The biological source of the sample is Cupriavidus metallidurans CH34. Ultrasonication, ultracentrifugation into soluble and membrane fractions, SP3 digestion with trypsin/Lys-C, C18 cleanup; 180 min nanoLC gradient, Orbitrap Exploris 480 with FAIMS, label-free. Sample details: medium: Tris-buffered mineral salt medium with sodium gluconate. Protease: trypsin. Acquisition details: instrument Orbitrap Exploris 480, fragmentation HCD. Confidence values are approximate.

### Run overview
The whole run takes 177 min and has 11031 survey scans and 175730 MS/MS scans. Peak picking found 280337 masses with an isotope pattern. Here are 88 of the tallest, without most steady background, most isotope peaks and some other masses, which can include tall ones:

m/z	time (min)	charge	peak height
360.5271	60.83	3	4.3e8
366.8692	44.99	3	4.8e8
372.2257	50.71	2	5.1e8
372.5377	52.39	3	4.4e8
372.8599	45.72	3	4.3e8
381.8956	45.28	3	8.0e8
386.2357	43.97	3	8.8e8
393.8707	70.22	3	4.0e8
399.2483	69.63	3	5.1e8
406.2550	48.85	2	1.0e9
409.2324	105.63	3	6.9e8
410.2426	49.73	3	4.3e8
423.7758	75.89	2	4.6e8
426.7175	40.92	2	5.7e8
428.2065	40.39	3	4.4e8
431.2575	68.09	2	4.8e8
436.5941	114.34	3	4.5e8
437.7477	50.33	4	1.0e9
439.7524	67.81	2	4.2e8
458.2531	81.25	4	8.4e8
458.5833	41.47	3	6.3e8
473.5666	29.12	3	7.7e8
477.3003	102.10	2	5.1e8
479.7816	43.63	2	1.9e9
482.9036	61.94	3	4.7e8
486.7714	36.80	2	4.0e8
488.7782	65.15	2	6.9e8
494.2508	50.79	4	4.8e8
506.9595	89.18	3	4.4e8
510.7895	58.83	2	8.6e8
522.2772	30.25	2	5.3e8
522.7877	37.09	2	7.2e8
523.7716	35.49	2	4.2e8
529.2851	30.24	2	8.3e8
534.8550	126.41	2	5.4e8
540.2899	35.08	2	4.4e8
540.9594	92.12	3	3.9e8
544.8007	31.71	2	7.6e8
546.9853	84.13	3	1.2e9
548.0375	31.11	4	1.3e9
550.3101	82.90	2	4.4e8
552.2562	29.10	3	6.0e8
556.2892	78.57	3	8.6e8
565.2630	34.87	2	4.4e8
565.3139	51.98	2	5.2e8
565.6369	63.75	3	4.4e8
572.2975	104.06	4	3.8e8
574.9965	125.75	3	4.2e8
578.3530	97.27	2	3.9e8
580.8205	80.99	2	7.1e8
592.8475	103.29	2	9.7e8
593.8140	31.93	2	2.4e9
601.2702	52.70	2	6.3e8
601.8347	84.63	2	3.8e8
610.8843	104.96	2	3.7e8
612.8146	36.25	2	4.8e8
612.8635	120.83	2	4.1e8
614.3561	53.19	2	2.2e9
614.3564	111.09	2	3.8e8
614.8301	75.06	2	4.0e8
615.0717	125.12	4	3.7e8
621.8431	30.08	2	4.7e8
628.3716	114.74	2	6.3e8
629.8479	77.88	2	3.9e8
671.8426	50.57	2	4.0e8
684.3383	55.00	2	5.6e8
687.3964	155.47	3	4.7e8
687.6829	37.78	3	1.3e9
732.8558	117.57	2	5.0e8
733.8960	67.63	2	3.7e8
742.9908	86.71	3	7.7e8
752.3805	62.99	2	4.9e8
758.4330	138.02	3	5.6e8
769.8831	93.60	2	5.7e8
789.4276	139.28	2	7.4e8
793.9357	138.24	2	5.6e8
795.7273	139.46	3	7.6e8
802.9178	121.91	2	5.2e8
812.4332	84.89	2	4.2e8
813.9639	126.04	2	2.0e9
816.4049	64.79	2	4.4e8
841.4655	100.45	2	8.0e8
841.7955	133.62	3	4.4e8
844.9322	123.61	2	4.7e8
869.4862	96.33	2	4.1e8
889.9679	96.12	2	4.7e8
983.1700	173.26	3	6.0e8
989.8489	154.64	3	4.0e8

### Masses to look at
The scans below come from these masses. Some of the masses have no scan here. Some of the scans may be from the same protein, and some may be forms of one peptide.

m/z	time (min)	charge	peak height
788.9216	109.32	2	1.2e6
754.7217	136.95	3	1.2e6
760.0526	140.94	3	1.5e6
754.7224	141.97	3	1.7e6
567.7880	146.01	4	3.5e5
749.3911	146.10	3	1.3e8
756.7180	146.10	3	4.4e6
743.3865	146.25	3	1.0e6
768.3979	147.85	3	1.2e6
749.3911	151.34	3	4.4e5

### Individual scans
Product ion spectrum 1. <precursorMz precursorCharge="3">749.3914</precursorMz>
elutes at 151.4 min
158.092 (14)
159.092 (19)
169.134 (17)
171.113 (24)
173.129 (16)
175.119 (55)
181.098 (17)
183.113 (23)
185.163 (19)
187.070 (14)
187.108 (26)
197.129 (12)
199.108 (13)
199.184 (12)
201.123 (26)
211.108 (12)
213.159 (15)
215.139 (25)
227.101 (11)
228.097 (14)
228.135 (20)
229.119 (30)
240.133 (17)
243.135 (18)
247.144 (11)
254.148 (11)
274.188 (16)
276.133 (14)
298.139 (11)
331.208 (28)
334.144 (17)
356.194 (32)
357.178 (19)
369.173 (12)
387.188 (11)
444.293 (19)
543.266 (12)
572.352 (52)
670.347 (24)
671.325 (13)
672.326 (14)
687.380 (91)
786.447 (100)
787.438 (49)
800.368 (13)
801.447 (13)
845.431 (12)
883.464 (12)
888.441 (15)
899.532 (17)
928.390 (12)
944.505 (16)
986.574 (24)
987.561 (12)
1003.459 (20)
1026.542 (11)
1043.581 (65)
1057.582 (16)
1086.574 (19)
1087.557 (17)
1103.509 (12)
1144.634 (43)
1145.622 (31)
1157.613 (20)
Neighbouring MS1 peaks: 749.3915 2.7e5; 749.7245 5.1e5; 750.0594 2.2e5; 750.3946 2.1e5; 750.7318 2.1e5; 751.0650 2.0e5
Putative IDs:
  LNQWQFADVTGSLVDQLGVR (prob. 99%)
Source protein: Alkyl hydroperoxide reductase C (ahpC, Q1LLZ7)
Explained peaks:
158.092,y1-NH3
159.092,imm W
171.113,internal LG
173.129,internal VT-CO
175.119,y1
183.113,internal VT-H2O
185.163,internal LV-CO
187.070,internal AD
201.123,internal VT
211.108,b2-NH3
213.159,internal LV
228.135,b2
274.188,y2
276.133,internal QF
331.208,y3
356.194,b3
357.178,internal DQL
387.188,internal ADVT
444.293,y4
572.352,y5
670.347,y6-NH3
687.380,y6
786.447,y7
800.368,b6-NH3
888.441,b7
899.532,y8
1003.459,b8
1043.581,y10
1144.634,y11

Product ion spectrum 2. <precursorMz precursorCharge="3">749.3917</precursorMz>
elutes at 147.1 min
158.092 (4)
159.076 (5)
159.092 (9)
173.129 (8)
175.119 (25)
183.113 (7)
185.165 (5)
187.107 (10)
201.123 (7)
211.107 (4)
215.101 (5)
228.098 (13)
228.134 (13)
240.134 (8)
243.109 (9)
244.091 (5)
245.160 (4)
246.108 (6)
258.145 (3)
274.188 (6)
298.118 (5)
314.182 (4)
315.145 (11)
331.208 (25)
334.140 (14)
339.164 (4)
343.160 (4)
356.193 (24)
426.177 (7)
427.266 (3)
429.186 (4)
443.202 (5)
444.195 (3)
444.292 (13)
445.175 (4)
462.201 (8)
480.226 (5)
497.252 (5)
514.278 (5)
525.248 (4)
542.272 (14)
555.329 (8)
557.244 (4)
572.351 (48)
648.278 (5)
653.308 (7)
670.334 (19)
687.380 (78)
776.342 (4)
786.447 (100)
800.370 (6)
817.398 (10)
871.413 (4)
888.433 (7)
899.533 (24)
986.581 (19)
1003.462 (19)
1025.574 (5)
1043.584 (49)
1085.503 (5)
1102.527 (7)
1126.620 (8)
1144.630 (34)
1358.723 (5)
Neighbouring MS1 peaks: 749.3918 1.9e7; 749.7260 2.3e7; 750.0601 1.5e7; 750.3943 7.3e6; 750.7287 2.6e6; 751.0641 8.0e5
The same precursor as scan 1, but 4 min earlier. The peaks in common include that scan's y3, y4, y5, y6, y7, y8, y10 and y11.
Putative IDs:
  LNQWQFADVTGSLVDQLGVR (prob. 99%)
Source protein: Alkyl hydroperoxide reductase C (ahpC, Q1LLZ7)
Explained peaks:
158.092,y1-NH3
159.076,internal TG
159.092,imm W
173.129,internal VT-CO
175.119,y1
183.113,internal VT-H2O
187.107,internal DV-CO
201.123,internal VT
211.107,b2-NH3
215.101,internal DV
228.098,internal TGS-H2O
228.134,b2
240.134,internal VTG-H2O
243.109,internal NQ
244.091,internal DQ
246.108,internal TGS
258.145,internal VTG
274.188,y2
314.182,y3-NH3
315.145,internal QW
331.208,y3
334.140,internal FAD
339.164,b3-NH3
343.160,internal VDQ
356.193,b3
427.266,y4-NH3
429.186,internal NQW
443.202,internal QWQ
444.292,y4
462.201,internal QFAD
514.278,a4
525.248,b4-NH3
542.272,b4
555.329,y5-NH3
557.244,internal NQWQ
572.351,y5
653.308,b5-NH3
670.334,b5
687.380,y6
786.447,y7
800.370,b6-NH3
817.398,b6
871.413,b7-NH3
888.433,b7
899.533,y8
1003.462,b8
1025.574,y10-H2O
1043.584,y10
1085.503,b9-NH3
1102.527,b9
1126.620,y11-H2O
1144.630,y11
1358.723,y13

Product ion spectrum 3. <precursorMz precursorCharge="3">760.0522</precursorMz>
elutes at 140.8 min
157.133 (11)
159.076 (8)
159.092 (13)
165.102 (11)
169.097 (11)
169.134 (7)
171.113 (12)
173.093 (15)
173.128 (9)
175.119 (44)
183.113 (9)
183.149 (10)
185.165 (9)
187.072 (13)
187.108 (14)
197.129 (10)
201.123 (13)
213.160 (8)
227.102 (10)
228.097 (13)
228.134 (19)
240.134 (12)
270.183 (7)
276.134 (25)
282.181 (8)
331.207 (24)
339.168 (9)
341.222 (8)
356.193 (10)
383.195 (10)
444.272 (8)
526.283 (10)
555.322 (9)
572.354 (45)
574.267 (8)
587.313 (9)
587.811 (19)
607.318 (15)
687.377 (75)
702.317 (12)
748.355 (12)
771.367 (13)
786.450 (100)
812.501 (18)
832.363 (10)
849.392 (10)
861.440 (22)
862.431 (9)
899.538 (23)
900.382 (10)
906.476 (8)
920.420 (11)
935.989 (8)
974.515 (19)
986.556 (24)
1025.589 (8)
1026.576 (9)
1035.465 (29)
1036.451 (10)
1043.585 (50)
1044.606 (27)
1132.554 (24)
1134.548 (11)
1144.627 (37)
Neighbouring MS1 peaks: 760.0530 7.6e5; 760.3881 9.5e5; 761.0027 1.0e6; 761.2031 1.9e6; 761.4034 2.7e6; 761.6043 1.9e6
Against scan 2, this peptide measures about 31.98 Da heavier. Shared peaks include that scan's y1, y3, y5, y6, y7, y8, y10 and y11. Moved by the same mass: that scan's b4 to 574.267, b5 to 702.317, b6 to 849.392, b7 to 920.420, b8 to 1035.465.
Putative IDs:
  LNQW[+31.9898]QFADVTGSLVDQLGVR (prob. 90%)
Source protein: Alkyl hydroperoxide reductase C (ahpC, Q1LLZ7)
Explained peaks:
159.076,internal TG
159.092,imm W
171.113,internal LG
173.128,internal VT-CO
175.119,y1
183.113,internal VT-H2O
185.165,internal LV-CO
187.072,internal AD
201.123,internal VT
213.160,internal LV
228.134,b2
270.183,internal LGV
276.134,internal QF
331.207,y3
339.168,b3-NH3
356.193,b3
555.322,y5-NH3
572.354,y5
574.267,b4
687.377,y6
702.317,b5
786.450,y7
832.363,b6-NH3
849.392,b6
899.538,y8
920.420,b7
986.556,y9
1025.589,y10-H2O
1026.576,y10-NH3
1035.465,b8
1043.585,y10
1144.627,y11

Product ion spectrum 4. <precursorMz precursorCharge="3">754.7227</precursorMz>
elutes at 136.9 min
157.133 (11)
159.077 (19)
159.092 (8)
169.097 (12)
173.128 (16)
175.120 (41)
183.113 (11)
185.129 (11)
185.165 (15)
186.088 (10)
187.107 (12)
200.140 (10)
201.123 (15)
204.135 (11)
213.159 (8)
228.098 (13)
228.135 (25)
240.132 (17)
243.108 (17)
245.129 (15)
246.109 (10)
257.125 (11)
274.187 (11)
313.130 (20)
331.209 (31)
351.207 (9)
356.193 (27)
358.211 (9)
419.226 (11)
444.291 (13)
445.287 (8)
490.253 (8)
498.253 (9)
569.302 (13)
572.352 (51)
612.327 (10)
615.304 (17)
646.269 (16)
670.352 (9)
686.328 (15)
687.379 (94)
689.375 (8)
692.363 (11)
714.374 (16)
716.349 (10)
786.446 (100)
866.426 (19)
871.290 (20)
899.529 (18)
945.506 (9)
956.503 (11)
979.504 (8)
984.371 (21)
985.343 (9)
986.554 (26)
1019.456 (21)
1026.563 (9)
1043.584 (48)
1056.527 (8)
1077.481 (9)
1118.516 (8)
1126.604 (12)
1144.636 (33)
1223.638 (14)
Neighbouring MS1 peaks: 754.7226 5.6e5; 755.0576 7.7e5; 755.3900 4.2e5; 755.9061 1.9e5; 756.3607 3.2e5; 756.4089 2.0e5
Against scan 2, this peptide measures about 15.99 Da heavier. The peaks in common include that scan's y3, y4, y5, y6, y7, y8, y10 and y11. Moved by the same mass: that scan's b5 to 686.328, b8 to 1019.456, b9 to 1118.516.
Putative IDs:
  LNQW[+15.9949]QFADVTGSLVDQLGVR (prob. 75%)
Source protein: Alkyl hydroperoxide reductase C (ahpC, Q1LLZ7), if the peptide is right
Explained peaks:
159.077,internal TG
159.092,imm W
173.128,internal VT-CO
175.120,y1
183.113,internal VT-H2O
185.165,internal LV-CO
200.140,a2
201.123,internal VT
213.159,internal LV
228.098,internal TGS-H2O
228.135,b2
243.108,internal NQ
246.109,internal TGS
274.187,y2
331.209,y3
356.193,b3
444.291,y4
572.352,y5
670.352,y6-NH3
686.328,b5
687.379,y6
786.446,y7
899.529,y8
986.554,y9
1019.456,b8
1026.563,y10-NH3
1043.584,y10
1118.516,b9
1144.636,y11

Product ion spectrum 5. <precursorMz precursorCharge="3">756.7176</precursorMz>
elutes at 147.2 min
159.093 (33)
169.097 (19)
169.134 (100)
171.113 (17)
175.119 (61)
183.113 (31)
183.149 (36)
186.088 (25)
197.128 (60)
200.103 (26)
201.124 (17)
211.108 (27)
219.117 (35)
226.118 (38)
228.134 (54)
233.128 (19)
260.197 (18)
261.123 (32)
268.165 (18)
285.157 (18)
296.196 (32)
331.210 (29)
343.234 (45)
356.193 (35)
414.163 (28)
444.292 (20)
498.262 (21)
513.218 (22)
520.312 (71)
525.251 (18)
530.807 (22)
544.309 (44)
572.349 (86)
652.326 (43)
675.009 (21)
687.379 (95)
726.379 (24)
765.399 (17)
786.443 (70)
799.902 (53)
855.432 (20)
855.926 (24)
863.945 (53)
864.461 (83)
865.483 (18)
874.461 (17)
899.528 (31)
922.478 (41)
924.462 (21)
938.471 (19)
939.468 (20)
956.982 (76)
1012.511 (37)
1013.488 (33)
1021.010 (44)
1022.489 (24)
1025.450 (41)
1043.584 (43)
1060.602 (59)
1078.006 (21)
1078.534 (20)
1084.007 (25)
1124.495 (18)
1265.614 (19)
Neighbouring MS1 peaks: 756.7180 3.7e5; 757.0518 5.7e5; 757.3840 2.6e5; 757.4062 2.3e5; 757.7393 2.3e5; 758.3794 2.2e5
Against scan 2, the neutral mass is about 21.98 Da heavier. Recurring here: scan 2's y1, y3, y4, y5, y6, y7, y8 and y10. Moved by the same mass: scan 2's b8 to 1025.450, b9 to 1124.495.
Putative IDs:
  LNQWQFADVTGSLVDQLGVR with a sodium ion in place of a proton (+21.982 Da); the site is not settled (prob. 90%)
Source protein: Alkyl hydroperoxide reductase C (ahpC, Q1LLZ7)
Explained peaks:
159.093,imm W
171.113,internal LG
175.119,y1
183.113,internal VT-H2O
201.124,internal VT
211.108,b2-NH3
228.134,b2
331.210,y3
356.193,b3
444.292,y4
525.251,b4-NH3
572.349,y5
652.326,b5-H2O
687.379,y6
726.379,y14^2
786.443,y7
799.902,y15^2
855.432,y16-NH3^2
855.926,y16-NH3^2 isotope
863.945,y16^2
899.528,y8
956.982,y17^2
1012.511,y18-NH3^2
1021.010,y18^2
1025.450,b8
1043.584,y10
1124.495,b9

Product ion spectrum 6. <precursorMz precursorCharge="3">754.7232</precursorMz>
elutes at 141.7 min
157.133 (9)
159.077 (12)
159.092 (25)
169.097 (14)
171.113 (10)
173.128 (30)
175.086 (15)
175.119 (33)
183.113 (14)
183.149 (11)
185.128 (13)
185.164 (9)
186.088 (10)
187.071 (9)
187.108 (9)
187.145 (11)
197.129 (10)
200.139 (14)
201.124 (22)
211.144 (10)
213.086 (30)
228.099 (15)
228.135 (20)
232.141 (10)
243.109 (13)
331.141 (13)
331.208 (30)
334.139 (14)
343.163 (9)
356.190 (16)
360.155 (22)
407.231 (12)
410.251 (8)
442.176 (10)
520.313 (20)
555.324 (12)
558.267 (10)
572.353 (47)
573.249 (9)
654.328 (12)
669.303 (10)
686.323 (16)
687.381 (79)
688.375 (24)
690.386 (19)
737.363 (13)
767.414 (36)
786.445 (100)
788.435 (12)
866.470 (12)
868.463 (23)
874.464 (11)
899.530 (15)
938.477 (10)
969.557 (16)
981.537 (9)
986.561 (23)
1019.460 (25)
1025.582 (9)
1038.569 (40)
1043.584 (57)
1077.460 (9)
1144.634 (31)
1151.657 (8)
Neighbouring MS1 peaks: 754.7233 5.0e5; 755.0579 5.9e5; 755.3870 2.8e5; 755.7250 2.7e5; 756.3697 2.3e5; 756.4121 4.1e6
Relative to scan 2, this peptide measures about 15.99 Da heavier. The peaks in common include scan 2's y1, y3, y5, y6, y7, y8, y10 and y11. Moved by the same mass: that scan's b4 to 558.267, b5 to 686.323, b8 to 1019.460.
Putative IDs:
  LNQW[+15.9949]QFADVTGSLVDQLGVR (prob. 90%)
Source protein: Alkyl hydroperoxide reductase C (ahpC, Q1LLZ7)
Explained peaks:
159.077,internal TG
159.092,imm W
171.113,internal LG
173.128,internal VT-CO
175.119,y1
183.113,internal VT-H2O
187.071,internal AD
200.139,a2
201.124,internal VT
228.135,b2
243.109,internal NQ
331.141,internal QW[+15.9949]
331.208,y3
334.139,internal FAD
343.163,internal VDQ
356.190,b3
555.324,y5-NH3
558.267,b4
572.353,y5
669.303,b5-NH3
686.323,b5
687.381,y6
786.445,y7
899.530,y8
986.561,y9
1019.460,b8
1025.582,y10-H2O
1043.584,y10
1144.634,y11

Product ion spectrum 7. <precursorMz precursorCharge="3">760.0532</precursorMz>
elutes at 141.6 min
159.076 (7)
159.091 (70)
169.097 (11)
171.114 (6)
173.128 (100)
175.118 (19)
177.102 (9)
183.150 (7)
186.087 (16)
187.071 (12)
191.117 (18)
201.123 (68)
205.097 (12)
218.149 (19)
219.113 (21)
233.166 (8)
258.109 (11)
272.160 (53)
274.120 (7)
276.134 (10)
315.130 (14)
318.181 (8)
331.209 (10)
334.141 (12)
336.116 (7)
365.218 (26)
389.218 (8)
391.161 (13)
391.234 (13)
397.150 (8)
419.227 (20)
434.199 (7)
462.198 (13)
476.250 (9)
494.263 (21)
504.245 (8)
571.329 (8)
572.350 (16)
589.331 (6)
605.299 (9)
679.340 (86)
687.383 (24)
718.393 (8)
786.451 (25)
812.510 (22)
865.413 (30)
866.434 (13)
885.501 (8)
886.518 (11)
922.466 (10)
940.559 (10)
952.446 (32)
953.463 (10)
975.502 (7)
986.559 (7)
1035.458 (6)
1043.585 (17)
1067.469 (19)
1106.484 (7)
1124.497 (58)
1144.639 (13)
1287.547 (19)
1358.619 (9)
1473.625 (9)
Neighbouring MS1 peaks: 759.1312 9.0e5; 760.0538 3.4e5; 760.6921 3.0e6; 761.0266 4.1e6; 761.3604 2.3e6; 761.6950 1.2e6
Putative IDs:
  LNQW[+31.9898]QFADVTGSLVDQLGVR (prob. 35%)
Source protein: Alkyl hydroperoxide reductase C (ahpC, Q1LLZ7), if the peptide is right
Explained peaks:
159.091,imm W
175.118,y1
331.209,y3
572.350,y5
687.383,y6
786.451,y7
953.463,y17-NH3^2
986.559,y9
1035.458,b8
1043.585,y10
1144.639,y11

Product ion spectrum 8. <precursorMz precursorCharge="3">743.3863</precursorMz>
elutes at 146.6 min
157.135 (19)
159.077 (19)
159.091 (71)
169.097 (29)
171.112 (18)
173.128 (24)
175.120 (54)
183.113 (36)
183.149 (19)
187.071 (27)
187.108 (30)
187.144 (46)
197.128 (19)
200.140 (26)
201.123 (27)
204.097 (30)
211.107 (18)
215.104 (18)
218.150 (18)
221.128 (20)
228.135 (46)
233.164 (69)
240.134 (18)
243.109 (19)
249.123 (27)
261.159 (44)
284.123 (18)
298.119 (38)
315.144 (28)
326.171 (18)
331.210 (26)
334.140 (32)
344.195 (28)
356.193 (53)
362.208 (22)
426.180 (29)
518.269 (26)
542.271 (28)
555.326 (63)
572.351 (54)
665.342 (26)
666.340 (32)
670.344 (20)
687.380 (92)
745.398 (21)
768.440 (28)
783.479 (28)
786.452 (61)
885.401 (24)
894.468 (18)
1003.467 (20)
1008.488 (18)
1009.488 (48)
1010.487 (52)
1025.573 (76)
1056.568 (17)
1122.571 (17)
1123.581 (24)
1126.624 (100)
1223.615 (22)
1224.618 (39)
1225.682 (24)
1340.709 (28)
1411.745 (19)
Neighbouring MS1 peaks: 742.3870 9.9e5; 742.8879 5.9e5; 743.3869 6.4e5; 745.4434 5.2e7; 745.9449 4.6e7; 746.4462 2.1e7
Against scan 1, the neutral mass is about 18.02 Da lighter. The peaks in common include that scan's b2, b3, b8, y1, y3, y5, y6 and y7. Moved by the same mass: scan 1's y10 to 1025.573, y11 to 1126.624.
Putative IDs:
  LNQWQFADVTGS[-18.0106]LVDQLGVR (prob. 85%)
Source protein: Alkyl hydroperoxide reductase C (ahpC, Q1LLZ7)
Explained peaks:
159.077,internal TG
159.091,imm W
171.112,internal LG
173.128,internal VT-CO
175.120,y1
183.113,internal S[-18.0106]L
187.071,internal AD
187.108,internal DV-CO
200.140,a2
201.123,internal VT
211.107,b2-NH3
215.104,internal DV
228.135,b2
240.134,internal GS[-18.0106]L
243.109,internal NQ
315.144,internal QW
331.210,y3
334.140,internal FAD
344.195,y6^2
356.193,b3
542.271,b4
555.326,y5-NH3
572.351,y5
670.344,y6-NH3
687.380,y6
768.440,y7-H2O
786.452,y7
1003.467,b8
1025.573,y10
1126.624,y11
1225.682,y12
1340.709,y13
1411.745,y14

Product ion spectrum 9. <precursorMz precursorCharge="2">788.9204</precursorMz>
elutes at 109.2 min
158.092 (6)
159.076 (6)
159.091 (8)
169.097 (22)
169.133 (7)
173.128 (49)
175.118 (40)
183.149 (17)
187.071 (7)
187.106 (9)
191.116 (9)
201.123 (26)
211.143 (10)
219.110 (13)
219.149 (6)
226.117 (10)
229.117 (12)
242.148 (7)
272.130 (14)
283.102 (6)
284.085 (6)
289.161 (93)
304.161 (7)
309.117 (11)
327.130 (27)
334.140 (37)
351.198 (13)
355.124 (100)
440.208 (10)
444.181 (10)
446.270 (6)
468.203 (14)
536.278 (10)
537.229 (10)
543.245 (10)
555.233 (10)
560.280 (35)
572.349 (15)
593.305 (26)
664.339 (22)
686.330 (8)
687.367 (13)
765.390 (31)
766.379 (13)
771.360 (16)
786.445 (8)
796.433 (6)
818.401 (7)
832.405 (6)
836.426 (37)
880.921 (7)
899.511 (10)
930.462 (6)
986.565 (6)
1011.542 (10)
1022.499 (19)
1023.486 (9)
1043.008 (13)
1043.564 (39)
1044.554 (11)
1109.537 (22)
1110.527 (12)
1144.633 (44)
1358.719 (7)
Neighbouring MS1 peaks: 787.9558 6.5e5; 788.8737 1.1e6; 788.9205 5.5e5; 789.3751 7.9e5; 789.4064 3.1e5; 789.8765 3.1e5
Compared with scan 1, this peptide measures about 669.33 Da lighter. Recurring here: that scan's y1, y5, y6, y7, y10 and y11. Shifted by that mass: scan 1's b7 to 219.110 (b2 here), b8 to 334.140 (b3 here).
Putative IDs:
  FADVTGSLVDQLGVR (prob. 99%)
Source protein: Alkyl hydroperoxide reductase C (ahpC, Q1LLZ7)
Explained peaks:
158.092,y1-NH3
175.118,y1
191.116,a2
219.110,b2
334.140,b3
572.349,y5
687.367,y6
786.445,y7
986.565,y9
1043.564,y10
1144.633,y11
1358.719,y13

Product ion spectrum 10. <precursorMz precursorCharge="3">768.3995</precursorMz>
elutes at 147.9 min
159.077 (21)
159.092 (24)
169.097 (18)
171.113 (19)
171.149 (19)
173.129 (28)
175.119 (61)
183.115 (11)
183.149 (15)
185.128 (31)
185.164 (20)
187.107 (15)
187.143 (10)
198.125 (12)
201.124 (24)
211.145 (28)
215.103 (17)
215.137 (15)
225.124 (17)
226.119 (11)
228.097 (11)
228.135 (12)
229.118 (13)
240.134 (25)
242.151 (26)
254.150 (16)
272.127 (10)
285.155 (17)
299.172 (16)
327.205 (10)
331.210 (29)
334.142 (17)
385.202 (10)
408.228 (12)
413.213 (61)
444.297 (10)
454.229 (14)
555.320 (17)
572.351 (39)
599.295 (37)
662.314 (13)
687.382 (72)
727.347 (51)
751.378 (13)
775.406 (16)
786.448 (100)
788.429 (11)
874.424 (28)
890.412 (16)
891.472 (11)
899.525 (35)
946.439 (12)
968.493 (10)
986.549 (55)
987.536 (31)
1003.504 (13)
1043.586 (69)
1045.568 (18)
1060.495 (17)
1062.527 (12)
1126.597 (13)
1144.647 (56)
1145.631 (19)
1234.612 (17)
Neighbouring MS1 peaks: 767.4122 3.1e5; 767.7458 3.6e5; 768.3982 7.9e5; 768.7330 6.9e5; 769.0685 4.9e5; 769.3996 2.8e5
Compared with scan 2, the neutral mass is about 57.02 Da heavier. The peaks in common include that scan's y3, y4, y5, y6, y7, y8, y10 and y11. Moved by the same mass: scan 2's b2 to 285.155, b3 to 413.213, b4 to 599.295, b5 to 727.347, b6 to 874.424.
Putative IDs:
  [+57.0215]-LNQWQFADVTGSLVDQLGVR (prob. 90%)
Source protein: Alkyl hydroperoxide reductase C (ahpC, Q1LLZ7)
Explained peaks:
159.077,internal TG
159.092,imm W
171.113,b1
173.129,internal VT-CO
175.119,y1
183.115,internal VT-H2O
187.107,internal DV-CO
201.124,internal VT
215.103,internal DV
242.151,internal QL
285.155,b2
299.172,internal QLG
331.210,y3
334.142,internal FAD
413.213,b3
444.297,y4
555.320,y5-NH3
572.351,y5
599.295,b4
687.382,y6
727.347,b5
786.448,y7
874.424,b6
899.525,y8
986.549,y9
1043.586,y10
1060.495,b8
1144.647,y11

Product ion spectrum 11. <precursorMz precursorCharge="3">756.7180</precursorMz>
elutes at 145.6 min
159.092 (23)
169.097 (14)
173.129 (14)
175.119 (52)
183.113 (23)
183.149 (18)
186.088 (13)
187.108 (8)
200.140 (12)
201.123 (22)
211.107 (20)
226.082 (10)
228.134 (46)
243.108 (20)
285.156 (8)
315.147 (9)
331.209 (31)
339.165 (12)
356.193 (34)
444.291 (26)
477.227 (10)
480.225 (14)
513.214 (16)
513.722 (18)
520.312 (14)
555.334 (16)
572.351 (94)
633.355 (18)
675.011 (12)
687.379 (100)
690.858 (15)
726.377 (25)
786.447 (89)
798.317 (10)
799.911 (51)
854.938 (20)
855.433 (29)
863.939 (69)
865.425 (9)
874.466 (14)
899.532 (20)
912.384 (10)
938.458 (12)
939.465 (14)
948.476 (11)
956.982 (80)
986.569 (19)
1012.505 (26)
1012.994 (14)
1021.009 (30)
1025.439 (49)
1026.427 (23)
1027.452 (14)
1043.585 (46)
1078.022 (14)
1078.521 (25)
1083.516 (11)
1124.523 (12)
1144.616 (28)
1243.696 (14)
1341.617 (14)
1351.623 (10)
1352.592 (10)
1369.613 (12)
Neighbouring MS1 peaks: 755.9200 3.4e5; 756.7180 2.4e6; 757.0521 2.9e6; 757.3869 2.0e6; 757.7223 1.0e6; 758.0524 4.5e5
Same precursor as scan 5, but 2 min earlier. Shared peaks include scan 5's y7, y8, y10, y14^2, y15^2, y16^2, y17^2 and y18^2.
Putative IDs:
  LNQWQFADVTGSLVDQLGVR + a sodium ion in place of a proton (+21.982 Da) (site open) (prob. 90%)
Source protein: Alkyl hydroperoxide reductase C (ahpC, Q1LLZ7)
Explained peaks:
159.092,imm W
173.129,internal VT-CO
175.119,y1
183.113,internal VT-H2O
200.140,a2
201.123,internal VT
211.107,b2-NH3
228.134,b2
243.108,internal NQ
315.147,internal QW
331.209,y3
339.165,b3-NH3
356.193,b3
444.291,y4
572.351,y5
687.379,y6
690.858,y13^2
726.377,y14^2
786.447,y7
799.911,y15^2
854.938,y16-H2O^2
855.433,y16-NH3^2
863.939,y16^2
899.532,y8
956.982,y17^2
986.569,y9
1021.009,y18^2
1025.439,b8
1043.585,y10
1078.022,y19^2
1078.521,y19^2 isotope
1124.523,b9
1243.696,y12
1341.617,a12
1352.592,b12-NH3
1369.613,b12

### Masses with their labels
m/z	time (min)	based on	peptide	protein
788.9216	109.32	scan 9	FADVTGSLVDQLGVR	ahpC
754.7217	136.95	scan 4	LNQW[+15.9949]QFADVTGSLVDQLGVR (uncertain)	ahpC, if the peptide is right
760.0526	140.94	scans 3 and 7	LNQW[+31.9898]QFADVTGSLVDQLGVR	ahpC
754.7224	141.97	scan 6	LNQW[+15.9949]QFADVTGSLVDQLGVR	ahpC
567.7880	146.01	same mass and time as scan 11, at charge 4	LNQWQFADVTGSLVDQLGVR and a sodium ion in place of a proton (+21.982 Da), position not fixed by the fragments	ahpC
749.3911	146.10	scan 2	LNQWQFADVTGSLVDQLGVR	ahpC
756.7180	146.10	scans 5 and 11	LNQWQFADVTGSLVDQLGVR with a sodium ion in place of a proton (+21.982 Da); the site is not settled	ahpC
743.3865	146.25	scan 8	LNQWQFADVTGS[-18.0106]LVDQLGVR	ahpC
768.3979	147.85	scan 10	[+57.0215]-LNQWQFADVTGSLVDQLGVR	ahpC
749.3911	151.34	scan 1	LNQWQFADVTGSLVDQLGVR	ahpC

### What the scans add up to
- Scans 1, 2, 3, 5, 6, 8, 9, 10 and 11: 2 peptides of Alkyl hydroperoxide reductase C (ahpC, Q1LLZ7). These scans cover residues 102-121 of its 182 residues. Scans 4 and 7 may belong here too.